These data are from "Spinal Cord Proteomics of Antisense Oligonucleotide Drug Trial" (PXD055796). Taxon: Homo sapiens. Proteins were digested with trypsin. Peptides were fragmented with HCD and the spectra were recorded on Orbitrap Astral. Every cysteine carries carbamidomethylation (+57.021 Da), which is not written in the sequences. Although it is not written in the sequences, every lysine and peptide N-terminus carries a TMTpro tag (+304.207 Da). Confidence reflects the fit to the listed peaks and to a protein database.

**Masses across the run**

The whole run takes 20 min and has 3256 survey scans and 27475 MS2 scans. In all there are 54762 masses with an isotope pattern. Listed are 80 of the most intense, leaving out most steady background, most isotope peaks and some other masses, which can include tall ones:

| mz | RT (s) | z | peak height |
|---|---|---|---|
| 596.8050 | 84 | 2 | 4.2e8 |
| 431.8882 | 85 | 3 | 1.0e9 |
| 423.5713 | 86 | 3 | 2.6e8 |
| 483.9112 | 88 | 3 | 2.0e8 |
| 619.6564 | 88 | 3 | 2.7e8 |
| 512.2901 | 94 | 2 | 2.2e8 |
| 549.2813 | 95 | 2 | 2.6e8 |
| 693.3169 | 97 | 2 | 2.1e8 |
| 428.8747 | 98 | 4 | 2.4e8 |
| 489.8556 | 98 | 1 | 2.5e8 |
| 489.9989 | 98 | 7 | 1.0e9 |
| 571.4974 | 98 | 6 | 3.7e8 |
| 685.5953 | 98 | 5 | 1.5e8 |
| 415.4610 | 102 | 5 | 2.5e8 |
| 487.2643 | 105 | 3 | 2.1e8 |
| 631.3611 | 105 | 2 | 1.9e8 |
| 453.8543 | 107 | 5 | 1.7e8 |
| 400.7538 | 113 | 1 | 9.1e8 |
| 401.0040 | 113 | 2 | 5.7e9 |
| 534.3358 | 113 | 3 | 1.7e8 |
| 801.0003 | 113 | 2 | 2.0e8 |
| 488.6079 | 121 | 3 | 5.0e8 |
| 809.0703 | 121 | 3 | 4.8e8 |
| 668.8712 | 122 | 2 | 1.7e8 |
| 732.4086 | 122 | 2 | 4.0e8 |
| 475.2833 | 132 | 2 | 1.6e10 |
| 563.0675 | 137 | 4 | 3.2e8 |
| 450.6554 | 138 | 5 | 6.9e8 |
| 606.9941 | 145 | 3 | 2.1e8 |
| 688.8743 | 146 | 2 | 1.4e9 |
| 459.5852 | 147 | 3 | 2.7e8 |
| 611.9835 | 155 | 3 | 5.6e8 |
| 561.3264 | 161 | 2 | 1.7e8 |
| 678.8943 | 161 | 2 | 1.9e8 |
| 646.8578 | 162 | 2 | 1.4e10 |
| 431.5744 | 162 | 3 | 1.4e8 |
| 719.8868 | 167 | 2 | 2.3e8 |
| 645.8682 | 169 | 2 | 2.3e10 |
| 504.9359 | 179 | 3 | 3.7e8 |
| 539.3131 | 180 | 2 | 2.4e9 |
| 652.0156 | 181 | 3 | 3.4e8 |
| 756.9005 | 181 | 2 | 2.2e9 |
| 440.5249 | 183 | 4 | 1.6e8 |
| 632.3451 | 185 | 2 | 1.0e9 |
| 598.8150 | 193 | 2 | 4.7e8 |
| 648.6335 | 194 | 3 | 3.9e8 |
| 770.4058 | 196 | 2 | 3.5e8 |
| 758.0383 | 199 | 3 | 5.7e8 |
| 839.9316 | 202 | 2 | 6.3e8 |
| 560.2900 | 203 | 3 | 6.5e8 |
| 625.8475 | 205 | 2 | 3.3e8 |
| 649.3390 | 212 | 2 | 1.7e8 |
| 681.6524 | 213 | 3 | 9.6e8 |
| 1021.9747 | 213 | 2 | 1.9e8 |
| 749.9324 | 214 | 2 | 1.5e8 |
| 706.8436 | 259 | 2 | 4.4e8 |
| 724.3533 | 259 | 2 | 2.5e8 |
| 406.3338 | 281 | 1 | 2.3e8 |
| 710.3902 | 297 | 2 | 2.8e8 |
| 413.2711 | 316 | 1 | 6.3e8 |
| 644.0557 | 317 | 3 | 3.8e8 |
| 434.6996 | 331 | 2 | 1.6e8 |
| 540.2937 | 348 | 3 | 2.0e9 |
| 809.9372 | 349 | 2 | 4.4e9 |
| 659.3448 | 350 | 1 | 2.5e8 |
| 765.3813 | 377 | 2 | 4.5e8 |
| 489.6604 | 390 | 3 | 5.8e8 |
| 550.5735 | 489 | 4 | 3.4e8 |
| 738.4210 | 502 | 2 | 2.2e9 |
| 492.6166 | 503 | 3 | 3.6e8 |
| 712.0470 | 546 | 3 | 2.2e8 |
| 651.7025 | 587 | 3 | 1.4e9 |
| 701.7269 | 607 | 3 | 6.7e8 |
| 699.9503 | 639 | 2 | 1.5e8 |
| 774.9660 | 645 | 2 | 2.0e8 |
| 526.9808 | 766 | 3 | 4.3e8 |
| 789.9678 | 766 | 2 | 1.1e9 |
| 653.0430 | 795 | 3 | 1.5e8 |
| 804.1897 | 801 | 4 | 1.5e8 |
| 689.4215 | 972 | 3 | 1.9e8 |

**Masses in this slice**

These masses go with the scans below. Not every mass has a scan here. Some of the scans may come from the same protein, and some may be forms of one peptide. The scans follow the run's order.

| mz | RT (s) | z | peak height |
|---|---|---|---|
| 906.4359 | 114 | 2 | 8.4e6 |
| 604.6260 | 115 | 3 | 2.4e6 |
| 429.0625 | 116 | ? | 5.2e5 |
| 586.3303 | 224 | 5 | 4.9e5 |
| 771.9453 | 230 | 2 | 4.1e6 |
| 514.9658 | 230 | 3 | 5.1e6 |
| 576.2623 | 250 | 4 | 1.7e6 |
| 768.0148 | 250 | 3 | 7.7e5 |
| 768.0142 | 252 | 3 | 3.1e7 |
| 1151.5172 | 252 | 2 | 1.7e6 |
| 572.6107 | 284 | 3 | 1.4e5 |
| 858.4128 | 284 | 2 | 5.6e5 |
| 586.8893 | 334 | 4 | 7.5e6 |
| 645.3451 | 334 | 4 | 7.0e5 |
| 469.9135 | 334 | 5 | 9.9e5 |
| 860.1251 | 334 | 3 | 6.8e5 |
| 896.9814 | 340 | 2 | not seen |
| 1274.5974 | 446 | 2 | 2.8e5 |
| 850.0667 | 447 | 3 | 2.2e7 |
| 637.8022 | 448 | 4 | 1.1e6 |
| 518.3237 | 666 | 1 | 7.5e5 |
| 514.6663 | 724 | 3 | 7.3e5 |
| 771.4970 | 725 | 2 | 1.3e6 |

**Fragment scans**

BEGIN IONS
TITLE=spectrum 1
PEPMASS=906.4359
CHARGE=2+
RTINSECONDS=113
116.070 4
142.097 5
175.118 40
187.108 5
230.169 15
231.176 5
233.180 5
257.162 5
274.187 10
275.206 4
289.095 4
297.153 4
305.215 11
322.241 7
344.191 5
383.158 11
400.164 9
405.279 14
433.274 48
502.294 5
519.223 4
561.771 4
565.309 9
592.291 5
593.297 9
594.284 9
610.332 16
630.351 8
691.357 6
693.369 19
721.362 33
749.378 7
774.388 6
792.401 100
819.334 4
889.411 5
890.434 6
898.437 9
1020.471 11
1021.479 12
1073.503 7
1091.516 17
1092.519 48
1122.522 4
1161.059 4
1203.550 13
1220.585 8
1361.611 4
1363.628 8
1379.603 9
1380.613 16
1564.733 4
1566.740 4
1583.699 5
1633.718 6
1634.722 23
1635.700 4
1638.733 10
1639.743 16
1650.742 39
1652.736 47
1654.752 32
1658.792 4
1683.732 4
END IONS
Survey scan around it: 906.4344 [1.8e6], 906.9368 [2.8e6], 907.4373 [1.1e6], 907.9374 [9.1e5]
Best hit: QCQPSDTVCASVR
Match confidence: 99%
Source protein: Lymphocyte antigen 6H (LY6H, O94772)
Fragment annotation:
792.401: y7
433.274: b1
175.118: y1
721.362: b3
693.369: a3
1091.516: y10
1380.613: b9
405.279: a1
1203.550: b8-17
1021.479: b6 13C
1020.471: b6
305.215: cleaved tag
274.187: y2
565.309: a2
593.297: b2
1379.603: y12
1220.585: b8
1073.503: y10-18
774.388: y7-18
691.357: y6
257.162: y2-17
187.108: internal-SV
592.291: y5
889.411: y8-18
344.191: y3-17
289.095: internal-CQ
1361.611: y12-18

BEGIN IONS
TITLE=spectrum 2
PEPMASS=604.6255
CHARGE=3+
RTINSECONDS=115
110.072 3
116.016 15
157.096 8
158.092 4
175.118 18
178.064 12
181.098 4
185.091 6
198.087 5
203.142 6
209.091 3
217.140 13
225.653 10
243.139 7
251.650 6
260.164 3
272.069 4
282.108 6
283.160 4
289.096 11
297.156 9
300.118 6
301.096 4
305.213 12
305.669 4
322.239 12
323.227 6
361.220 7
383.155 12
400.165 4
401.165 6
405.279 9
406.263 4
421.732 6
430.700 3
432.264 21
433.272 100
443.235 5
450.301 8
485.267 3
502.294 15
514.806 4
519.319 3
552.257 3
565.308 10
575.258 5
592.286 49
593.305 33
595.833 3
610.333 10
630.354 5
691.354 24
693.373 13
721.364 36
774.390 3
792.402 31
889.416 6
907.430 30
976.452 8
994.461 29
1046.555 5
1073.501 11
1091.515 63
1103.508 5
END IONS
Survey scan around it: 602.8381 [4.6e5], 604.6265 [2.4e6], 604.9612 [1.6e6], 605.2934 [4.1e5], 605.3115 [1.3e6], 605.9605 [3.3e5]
The same neutral mass as scan 1, at another charge and at about the same time. Recurring here: scan 1's b1, b2, b3, y1, y5, y6, y7 and y10.
Best hit: QCQPSDTVCASVR
Match confidence: 99%
Source protein: Lymphocyte antigen 6H (LY6H, O94772)
Fragment annotation:
433.272: b1
1091.515: y10
592.286: y5
721.364: b3
593.305: b2
792.402: y7
907.430: y8
994.461: y9
691.354: y6
175.118: y1
693.373: a3
305.213: cleaved tag
1073.501: y10-18
289.096: internal-CQ
565.308: a2
405.279: a1
157.096: internal-PS-28
976.452: y9-18
361.220: y3
300.118: internal-PSD
282.108: internal-PSD-18
185.091: internal-PS
401.165: internal-PSDT
889.416: y8-18
1103.508: b7-18
575.258: y5-17
158.092: y1-17
774.390: y7-18

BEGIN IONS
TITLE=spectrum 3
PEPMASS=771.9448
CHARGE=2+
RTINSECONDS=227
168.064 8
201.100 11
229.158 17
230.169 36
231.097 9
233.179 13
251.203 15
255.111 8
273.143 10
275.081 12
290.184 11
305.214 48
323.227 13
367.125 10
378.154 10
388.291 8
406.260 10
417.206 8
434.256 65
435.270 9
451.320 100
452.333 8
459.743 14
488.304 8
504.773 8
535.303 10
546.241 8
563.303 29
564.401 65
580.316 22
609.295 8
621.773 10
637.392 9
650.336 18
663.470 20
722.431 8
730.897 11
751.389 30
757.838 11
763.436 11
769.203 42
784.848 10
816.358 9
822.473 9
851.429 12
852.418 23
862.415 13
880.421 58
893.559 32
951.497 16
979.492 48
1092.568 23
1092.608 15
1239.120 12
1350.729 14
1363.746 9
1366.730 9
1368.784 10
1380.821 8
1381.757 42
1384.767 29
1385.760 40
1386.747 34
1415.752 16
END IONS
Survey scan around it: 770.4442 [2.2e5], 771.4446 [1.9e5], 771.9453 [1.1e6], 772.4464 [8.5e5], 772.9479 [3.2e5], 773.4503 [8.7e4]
Best hit: EESTEVLK
Match confidence: 99%
Source protein: Calpastatin (CAST, P20810)
Fragment annotation:
451.320: y1
434.256: b1
564.401: y2
880.421: b5
979.492: b6
305.214: cleaved tag
893.559: y5
751.389: b4
563.303: b2
1092.568: b7
663.470: y3
650.336: b3
951.497: a6
1092.608: y7-17
862.415: b5-18
763.436: precursor-17^2+
535.303: a2
406.260: a1
231.097: internal-TE

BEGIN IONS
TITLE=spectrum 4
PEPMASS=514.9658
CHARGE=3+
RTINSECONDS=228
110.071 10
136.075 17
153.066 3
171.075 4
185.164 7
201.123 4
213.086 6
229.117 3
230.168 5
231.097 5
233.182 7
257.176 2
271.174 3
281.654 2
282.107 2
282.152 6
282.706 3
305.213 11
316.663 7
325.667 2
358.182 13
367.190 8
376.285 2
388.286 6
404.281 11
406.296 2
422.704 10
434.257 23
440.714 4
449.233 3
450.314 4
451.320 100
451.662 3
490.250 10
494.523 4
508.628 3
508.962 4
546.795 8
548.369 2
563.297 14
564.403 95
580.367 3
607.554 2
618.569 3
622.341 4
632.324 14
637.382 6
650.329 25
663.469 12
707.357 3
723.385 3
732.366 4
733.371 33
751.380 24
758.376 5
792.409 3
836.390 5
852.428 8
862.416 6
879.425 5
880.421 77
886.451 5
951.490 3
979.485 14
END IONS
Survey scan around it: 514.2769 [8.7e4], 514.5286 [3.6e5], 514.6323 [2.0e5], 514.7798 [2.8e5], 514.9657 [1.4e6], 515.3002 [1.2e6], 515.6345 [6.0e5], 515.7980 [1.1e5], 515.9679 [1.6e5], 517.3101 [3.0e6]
The same neutral mass as scan 3, at another charge and at about the same time. The peaks in common include that scan's b2, b3, b4, b5, b6, y1, y2 and y3.
Best hit: EESTEVLK
Match confidence: 99%
Source protein: Calpastatin (CAST, P20810)
Fragment annotation:
451.320: y1
564.403: y2
880.421: b5
733.371: b4-18
650.329: b3
751.380: b4
434.257: b1
979.485: b6
563.297: b2
632.324: b3-18
663.469: y3
305.213: cleaved tag
852.428: a5
213.086: internal-TE-18
862.416: b5-18
231.097: internal-TE
508.962: precursor-18^3+
622.341: a3
201.123: internal-EV-28
282.706: y2^2+
723.385: a4
229.117: internal-EV
951.490: a6

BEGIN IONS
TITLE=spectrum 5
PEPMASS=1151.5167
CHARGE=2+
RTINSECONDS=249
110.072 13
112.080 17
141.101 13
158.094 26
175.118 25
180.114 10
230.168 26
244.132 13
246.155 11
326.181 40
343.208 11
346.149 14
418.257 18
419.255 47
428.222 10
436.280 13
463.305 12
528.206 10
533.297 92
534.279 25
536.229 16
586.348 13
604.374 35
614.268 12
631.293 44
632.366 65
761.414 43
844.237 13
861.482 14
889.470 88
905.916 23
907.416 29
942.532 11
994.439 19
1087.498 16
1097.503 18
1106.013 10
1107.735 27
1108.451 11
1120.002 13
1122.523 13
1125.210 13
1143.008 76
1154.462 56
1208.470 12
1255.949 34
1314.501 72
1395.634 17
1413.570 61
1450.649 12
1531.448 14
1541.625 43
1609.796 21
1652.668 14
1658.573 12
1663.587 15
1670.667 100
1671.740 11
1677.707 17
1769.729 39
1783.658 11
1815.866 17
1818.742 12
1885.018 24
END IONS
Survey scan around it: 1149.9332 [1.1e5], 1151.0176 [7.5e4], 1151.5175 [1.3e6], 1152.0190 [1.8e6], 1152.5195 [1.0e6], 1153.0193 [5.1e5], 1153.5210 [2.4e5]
Best hit: NNVEQVCCSFECQPAR
Match confidence: 99%
Source protein: Collagen alpha-1(VI) chain (COL6A1, P12109)
Fragment annotation:
1670.667: y13
533.297: b2
889.470: b5
1143.008: precursor-17^2+
1314.501: y10
632.366: b3
1413.570: y11
1154.462: y9
419.255: b1
631.293: y5
761.414: b4
1541.625: y12
326.181: y3-17
1769.729: y14
604.374: a3
907.416: y7
158.094: y1-17
175.118: y1
994.439: y8
1395.634: b9
1652.668: y13-18
614.268: y5-17
1671.740: b11
343.208: y3
246.155: y2

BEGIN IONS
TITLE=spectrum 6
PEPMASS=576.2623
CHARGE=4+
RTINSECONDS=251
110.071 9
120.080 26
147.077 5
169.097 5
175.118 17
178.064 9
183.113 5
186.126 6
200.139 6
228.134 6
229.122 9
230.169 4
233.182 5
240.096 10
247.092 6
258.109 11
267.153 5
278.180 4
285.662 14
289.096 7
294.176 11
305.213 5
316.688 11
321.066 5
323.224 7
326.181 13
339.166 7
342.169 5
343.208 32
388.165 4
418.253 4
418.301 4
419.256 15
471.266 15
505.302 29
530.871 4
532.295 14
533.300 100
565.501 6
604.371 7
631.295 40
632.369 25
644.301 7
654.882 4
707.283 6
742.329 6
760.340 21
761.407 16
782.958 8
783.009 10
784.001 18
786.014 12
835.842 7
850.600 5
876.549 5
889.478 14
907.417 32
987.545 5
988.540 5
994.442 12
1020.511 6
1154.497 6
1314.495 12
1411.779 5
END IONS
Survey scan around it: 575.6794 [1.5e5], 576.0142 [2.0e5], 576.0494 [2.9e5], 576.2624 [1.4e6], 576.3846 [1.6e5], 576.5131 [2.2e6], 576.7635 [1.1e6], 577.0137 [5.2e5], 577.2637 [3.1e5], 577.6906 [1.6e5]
The same neutral mass as scan 5, at another charge and at about the same time. The peaks in common include that scan's b4, b5, y1, y3, y5, y7, y8 and y10.
Best hit: NNVEQVCCSFECQPAR
Match confidence: 99%
Source protein: Collagen alpha-1(VI) chain (COL6A1, P12109)
Fragment annotation:
533.300: b2
631.295: y5
343.208: y3
907.417: y7
505.302: a2
120.080: imm F
632.369: b3
760.340: y6
175.118: y1
761.407: b4
419.256: b1
471.266: y4
889.478: b5
326.181: y3-17
1314.495: y10
994.442: y8
258.109: internal-EQ
240.096: internal-EQ-18
289.096: internal-CQ
604.371: a3
835.842: y13^2+
707.283: y11^2+
742.329: y6-18
200.139: internal-QV-28
228.134: internal-QV
305.213: cleaved tag
988.540: b6
321.066: internal-CC
169.097: internal-PA
388.165: internal-QVC

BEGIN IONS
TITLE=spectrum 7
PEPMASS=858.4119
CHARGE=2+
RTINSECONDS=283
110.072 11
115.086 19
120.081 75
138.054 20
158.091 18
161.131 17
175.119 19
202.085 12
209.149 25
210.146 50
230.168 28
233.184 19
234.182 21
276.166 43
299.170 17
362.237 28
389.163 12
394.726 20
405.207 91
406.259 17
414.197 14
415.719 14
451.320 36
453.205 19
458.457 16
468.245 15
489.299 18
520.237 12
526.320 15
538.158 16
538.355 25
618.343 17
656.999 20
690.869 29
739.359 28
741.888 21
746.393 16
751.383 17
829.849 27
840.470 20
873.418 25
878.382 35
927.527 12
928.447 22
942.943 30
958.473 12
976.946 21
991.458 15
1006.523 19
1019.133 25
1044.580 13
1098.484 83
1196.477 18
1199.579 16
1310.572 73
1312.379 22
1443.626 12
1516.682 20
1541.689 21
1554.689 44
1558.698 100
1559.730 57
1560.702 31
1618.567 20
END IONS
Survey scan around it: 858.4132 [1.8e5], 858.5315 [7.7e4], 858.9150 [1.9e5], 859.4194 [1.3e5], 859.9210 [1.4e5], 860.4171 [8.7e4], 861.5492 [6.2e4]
Best hit: TPDQFMTADETR
Match confidence: 99%
Source protein: CD44 antigen (CD44, P16070)
Fragment annotation:
405.207: y3
1098.484: y9
120.081: imm F
1310.572: y11
276.166: y2
1541.689: b11
175.119: y1
158.091: y1-17
1196.477: y10-17
618.343: b3
406.259: b1
746.393: b4
520.237: y4

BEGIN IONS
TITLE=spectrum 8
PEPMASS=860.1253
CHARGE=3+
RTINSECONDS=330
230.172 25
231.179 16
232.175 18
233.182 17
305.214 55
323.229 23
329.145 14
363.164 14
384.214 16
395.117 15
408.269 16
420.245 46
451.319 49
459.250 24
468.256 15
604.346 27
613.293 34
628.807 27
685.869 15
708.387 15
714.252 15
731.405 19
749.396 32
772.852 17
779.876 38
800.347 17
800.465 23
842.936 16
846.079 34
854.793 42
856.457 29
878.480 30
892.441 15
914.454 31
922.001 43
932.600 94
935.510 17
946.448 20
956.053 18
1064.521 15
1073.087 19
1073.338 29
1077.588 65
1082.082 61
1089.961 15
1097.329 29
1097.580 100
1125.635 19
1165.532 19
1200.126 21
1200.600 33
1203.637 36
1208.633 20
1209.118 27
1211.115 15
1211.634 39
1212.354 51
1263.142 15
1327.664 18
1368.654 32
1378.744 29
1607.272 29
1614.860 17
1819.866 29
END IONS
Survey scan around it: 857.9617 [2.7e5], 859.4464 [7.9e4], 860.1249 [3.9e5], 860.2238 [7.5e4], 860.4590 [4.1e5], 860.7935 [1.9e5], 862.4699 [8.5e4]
Best hit: DTSQSDKDLDDALDK
Match confidence: 90%
Source protein: Calpastatin (CAST, P20810)
Fragment annotation:
305.214: cleaved tag
451.319: y1
420.245: b1
922.001: y11^2+
878.480: y10^2+
1208.633: y8
685.869: b7^2+
1064.521: b14^2+

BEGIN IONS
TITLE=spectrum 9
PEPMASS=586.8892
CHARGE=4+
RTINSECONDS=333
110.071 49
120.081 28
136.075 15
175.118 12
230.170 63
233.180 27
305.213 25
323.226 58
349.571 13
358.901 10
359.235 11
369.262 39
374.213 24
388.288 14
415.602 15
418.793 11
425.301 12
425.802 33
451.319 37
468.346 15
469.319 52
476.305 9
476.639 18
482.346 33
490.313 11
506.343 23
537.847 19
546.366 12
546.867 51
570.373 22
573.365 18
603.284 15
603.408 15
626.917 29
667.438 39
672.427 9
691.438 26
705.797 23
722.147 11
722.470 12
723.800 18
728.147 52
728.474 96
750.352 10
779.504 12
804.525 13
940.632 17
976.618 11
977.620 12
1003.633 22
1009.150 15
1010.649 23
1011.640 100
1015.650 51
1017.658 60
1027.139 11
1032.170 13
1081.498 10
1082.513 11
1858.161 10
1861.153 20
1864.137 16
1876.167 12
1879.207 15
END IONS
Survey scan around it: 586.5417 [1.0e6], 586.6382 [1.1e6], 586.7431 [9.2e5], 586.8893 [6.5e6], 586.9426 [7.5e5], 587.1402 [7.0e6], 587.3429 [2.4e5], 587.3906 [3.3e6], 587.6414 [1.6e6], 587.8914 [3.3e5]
Best hit: KLIELQAGKK
Match confidence: 99%
Source protein: Glucosidase 2 subunit beta (PRKCSH, P14314)
Fragment annotation:
546.867: b4^2+
369.262: b1^2+
667.438: b6^2+
451.319: y1
482.346: b3^2+
425.802: b2^2+
626.917: y6^2+
691.438: y7^2+
305.213: cleaved tag
506.343: y4^2+
570.373: y5^2+
603.408: b5^2+
804.525: y9^2+
722.470: b8-18^2+

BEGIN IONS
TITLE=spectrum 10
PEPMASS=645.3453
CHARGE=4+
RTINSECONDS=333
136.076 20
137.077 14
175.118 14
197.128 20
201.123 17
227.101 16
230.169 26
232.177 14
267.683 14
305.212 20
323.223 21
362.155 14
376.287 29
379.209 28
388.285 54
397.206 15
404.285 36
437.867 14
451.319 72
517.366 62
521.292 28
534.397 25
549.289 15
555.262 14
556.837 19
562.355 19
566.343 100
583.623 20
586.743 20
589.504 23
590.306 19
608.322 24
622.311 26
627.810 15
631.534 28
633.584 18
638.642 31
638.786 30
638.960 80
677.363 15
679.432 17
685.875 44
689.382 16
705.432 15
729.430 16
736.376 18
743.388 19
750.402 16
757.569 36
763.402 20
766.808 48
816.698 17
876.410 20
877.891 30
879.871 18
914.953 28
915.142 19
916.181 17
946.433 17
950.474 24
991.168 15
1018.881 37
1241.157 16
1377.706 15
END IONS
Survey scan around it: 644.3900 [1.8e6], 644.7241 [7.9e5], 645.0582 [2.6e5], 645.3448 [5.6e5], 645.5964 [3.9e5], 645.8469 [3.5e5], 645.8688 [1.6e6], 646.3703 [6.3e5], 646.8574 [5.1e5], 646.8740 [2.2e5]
Best hit: DTSQSDKDLDDALDK
Match confidence: 99%
Source protein: Calpastatin (CAST, P20810)
Fragment annotation:
566.343: y2
451.319: y1
685.875: b7^2+
521.292: b2
914.953: b11^2+
608.322: b3
950.474: b12^2+
305.212: cleaved tag
743.388: b8^2+
590.306: b3-18
736.376: b4
679.432: y3
677.363: b7-17^2+

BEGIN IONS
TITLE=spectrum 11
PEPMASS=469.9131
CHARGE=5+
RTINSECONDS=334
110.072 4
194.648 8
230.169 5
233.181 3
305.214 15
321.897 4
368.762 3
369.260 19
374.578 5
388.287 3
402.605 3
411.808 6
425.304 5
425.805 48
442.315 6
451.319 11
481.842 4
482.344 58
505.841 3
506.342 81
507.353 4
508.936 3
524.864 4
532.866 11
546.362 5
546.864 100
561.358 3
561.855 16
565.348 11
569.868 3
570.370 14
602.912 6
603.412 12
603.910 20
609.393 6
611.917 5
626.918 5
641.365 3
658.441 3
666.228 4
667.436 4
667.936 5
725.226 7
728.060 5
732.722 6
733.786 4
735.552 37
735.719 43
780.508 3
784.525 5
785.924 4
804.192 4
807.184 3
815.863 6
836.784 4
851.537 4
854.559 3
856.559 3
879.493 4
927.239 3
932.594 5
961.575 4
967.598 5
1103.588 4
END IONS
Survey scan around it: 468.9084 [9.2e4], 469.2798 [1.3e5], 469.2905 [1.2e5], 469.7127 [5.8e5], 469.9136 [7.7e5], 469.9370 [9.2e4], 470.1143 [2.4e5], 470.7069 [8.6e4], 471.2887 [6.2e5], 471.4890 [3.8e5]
Best hit: KLIELQAGKK at M+1
Match confidence: 95%
Runners-up: KIIELEKQK [5%]
More than one peptide fits the precursor and some of the fragments.
Source protein: Glucosidase 2 subunit beta (PRKCSH, P14314)
Fragment annotation, taking the likeliest candidate:
546.864: b4^2+
506.342: y4^2+
482.344: b3^2+
425.805: b2^2+
603.910: b5^2+ 13C
369.260: b1^2+
561.855: y5-17^2+
305.214: cleaved tag
570.370: y5^2+
603.412: b5^2+
451.319: y1
442.315: y2^2+
626.918: y6^2+
667.936: b6^2+ 13C
667.436: b6^2+
658.441: b6-18^2+

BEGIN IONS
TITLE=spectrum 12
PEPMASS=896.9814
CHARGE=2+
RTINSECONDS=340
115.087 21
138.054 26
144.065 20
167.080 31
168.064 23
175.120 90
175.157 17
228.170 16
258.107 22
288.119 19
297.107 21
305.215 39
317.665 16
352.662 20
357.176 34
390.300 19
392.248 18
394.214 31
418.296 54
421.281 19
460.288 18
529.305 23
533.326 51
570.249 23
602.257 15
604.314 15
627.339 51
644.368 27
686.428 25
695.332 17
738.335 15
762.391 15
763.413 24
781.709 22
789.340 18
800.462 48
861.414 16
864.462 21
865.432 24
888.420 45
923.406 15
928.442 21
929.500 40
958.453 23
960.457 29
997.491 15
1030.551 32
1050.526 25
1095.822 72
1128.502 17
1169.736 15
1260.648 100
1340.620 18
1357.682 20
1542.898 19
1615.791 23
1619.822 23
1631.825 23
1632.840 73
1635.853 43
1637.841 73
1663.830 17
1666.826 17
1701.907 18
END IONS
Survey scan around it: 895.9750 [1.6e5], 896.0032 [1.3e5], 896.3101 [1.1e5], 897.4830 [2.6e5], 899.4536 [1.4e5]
Best hit: LDTETEGVPSTAIR
Match confidence: 99%
Source protein: Cyclin-dependent kinase 2 (CDK2, P24941)
Fragment annotation:
1260.648: y12
175.120: y1
418.296: b1
533.326: b2
627.339: y6-17
800.462: y8
929.500: y9
305.215: cleaved tag
357.176: internal-PSTA
1030.551: y10
644.368: y6
1050.526: b7
763.413: b4
529.305: y5-18
864.462: b5
390.300: a1
288.119: internal-TEG
460.288: y4

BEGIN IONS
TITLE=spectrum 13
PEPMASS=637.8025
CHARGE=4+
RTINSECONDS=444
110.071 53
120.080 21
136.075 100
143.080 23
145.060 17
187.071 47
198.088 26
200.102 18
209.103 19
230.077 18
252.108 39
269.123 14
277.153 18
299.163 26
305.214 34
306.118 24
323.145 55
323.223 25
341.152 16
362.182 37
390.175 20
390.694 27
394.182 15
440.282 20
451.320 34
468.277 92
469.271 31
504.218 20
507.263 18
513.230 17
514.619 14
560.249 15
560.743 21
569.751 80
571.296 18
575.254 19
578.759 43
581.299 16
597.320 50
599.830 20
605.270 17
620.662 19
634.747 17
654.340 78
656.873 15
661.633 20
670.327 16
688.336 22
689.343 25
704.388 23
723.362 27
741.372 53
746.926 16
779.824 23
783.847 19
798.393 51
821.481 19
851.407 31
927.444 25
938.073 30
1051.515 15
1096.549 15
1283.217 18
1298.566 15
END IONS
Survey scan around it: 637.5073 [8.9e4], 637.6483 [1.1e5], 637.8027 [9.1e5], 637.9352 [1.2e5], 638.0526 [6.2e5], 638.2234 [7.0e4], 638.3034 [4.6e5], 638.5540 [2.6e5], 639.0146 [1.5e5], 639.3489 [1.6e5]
Best hit: YEGSGEDGGAAAQSLYIANHAY
Match confidence: 99%
Source protein: Fructose-bisphosphate aldolase C (ALDOC, P09972)
Fragment annotation:
136.075: imm Y
468.277: b1
654.340: b3
323.145: internal-ANH
110.071: imm H
741.372: b4
798.393: b5
597.320: b2
305.214: cleaved tag
851.407: y7
723.362: b4-18
927.444: b6
688.336: y6
390.175: y3
440.282: a1
504.218: y4
575.254: y5
230.077: internal-DGG
200.102: internal-GAA
1298.566: b11
1051.515: y9
394.182: internal-ANHA

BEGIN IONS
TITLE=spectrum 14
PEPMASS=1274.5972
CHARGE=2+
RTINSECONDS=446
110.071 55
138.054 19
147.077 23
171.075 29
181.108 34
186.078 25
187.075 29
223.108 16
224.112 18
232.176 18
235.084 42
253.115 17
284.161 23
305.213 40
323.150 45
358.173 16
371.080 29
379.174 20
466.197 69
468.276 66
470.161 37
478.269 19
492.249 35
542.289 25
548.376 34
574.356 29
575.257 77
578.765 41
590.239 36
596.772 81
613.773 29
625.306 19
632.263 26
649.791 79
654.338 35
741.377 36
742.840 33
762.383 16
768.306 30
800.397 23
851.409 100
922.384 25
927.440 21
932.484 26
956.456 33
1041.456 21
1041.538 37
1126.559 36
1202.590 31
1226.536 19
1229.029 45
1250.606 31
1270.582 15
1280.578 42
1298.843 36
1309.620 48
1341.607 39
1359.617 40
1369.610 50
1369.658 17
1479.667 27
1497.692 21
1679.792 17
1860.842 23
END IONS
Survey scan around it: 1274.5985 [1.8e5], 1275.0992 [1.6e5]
Same neutral mass as scan 13, in a different charge state and at about the same time. Shared peaks include scan 13's b1, b3, b4, b6, y5 and y7.
Best hit: YEGSGEDGGAAAQSLYIANHAY
Match confidence: 99%
Source protein: Fructose-bisphosphate aldolase C (ALDOC, P09972)
Fragment annotation:
851.409: y7
575.257: y5
468.276: b1
110.071: imm H
1369.610: b12
1280.578: b11-18
305.213: cleaved tag
741.377: b4
654.338: b3
1250.606: y11
1479.667: b13-18
1860.842: b16
1497.692: b13
927.440: b6
1679.792: b15-18
253.115: y2
358.173: internal-AAQS

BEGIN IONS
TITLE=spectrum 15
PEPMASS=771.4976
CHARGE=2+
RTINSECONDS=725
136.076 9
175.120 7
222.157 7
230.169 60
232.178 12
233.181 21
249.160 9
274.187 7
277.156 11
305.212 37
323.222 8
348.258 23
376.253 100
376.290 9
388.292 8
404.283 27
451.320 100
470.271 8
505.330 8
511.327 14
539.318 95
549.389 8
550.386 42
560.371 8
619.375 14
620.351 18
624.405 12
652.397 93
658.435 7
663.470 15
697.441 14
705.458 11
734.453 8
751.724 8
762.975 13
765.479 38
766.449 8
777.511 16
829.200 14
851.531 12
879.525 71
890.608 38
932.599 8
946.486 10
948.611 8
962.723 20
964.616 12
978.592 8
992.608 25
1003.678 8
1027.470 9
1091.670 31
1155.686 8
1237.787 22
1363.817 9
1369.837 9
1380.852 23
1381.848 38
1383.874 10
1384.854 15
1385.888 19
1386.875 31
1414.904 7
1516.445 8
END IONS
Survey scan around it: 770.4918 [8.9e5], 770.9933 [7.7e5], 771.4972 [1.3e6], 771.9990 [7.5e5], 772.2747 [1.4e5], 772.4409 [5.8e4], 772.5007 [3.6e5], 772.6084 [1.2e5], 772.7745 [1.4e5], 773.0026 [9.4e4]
Best hit: AYILNLVK
Match confidence: 99%
Source protein: T-complex protein 1 subunit delta (CCT4, P50991)
Fragment annotation:
376.253: b1
451.320: y1
539.318: b2
652.397: b3
879.525: b5
550.386: y2
765.479: b4
890.608: y5
305.212: cleaved tag
1091.670: b7
992.608: b6
348.258: a1
777.511: y4
663.470: y3
762.975: precursor-17^2+
964.616: a6
624.405: a3
851.531: a5
277.156: internal-YI
136.076: imm Y
249.160: internal-YI-28
1003.678: y6

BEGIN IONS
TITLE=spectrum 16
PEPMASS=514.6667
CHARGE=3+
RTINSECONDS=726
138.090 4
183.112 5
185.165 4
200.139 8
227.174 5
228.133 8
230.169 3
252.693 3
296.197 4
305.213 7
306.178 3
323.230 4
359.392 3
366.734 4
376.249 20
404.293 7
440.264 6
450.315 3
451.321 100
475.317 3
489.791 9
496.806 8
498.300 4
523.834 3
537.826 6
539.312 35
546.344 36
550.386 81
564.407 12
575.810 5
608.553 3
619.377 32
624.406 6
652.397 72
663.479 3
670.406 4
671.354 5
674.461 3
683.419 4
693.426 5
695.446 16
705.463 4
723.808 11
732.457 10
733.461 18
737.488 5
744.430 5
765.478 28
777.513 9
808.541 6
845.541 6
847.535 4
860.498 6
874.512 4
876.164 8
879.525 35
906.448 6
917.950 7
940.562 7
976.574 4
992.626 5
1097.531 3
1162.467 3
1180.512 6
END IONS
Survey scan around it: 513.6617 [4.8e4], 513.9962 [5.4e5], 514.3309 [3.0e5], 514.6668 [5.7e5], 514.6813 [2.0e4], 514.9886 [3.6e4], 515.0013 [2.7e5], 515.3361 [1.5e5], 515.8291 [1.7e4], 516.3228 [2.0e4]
Same neutral mass as scan 15, at another charge and at about the same time. Recurring here: scan 15's b2, b3, b4, b5, y1, y2, y3 and y4.
Best hit: AYILNLVK
Match confidence: 99%
Source protein: T-complex protein 1 subunit delta (CCT4, P50991)
Fragment annotation:
451.321: y1
550.386: y2
652.397: b3
879.525: b5
539.312: b2
765.478: b4
376.249: b1
777.513: y4
228.133: internal-LN
200.139: internal-LN-28
305.213: cleaved tag
624.406: a3
737.488: a4
227.174: internal-IL
663.479: y3

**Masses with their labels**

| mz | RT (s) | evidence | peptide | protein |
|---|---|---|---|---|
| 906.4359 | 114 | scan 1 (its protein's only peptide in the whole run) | QCQPSDTVCASVR | LY6H (rests on one peptide) |
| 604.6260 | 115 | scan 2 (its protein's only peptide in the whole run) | QCQPSDTVCASVR | LY6H (rests on one peptide) |
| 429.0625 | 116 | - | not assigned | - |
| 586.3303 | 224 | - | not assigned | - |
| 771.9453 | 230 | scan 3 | EESTEVLK | CAST |
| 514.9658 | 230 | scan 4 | EESTEVLK | CAST |
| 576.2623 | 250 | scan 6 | NNVEQVCCSFECQPAR | COL6A1 |
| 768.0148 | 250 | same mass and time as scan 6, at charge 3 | NNVEQVCCSFECQPAR | COL6A1 |
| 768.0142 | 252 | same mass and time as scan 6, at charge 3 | NNVEQVCCSFECQPAR | COL6A1 |
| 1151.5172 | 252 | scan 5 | NNVEQVCCSFECQPAR | COL6A1 |
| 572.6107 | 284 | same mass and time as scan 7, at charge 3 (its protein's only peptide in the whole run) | TPDQFMTADETR | CD44 (rests on one peptide) |
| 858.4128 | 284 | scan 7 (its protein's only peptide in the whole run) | TPDQFMTADETR | CD44 (rests on one peptide) |
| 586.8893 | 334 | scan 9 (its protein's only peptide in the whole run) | KLIELQAGKK | PRKCSH (rests on one peptide) |
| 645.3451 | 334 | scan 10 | DTSQSDKDLDDALDK | CAST |
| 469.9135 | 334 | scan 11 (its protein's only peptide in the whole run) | KLIELQAGKK at M+1 | PRKCSH (rests on one peptide) |
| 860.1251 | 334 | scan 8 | DTSQSDKDLDDALDK | CAST |
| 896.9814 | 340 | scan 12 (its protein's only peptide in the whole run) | LDTETEGVPSTAIR | CDK2 (rests on one peptide) |
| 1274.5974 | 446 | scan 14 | YEGSGEDGGAAAQSLYIANHAY | ALDOC |
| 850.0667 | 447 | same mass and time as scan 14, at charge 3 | YEGSGEDGGAAAQSLYIANHAY | ALDOC |
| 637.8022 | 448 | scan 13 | YEGSGEDGGAAAQSLYIANHAY | ALDOC |
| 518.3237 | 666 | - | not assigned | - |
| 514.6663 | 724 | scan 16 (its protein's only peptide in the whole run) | AYILNLVK | CCT4 (rests on one peptide) |
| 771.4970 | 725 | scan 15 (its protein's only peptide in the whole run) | AYILNLVK | CCT4 (rests on one peptide) |

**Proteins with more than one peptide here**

- Scans 3, 4, 8 and 10: 2 peptides of Calpastatin (CAST, P20810). These scans cover residues 254-261 and 559-573 of its 708 residues.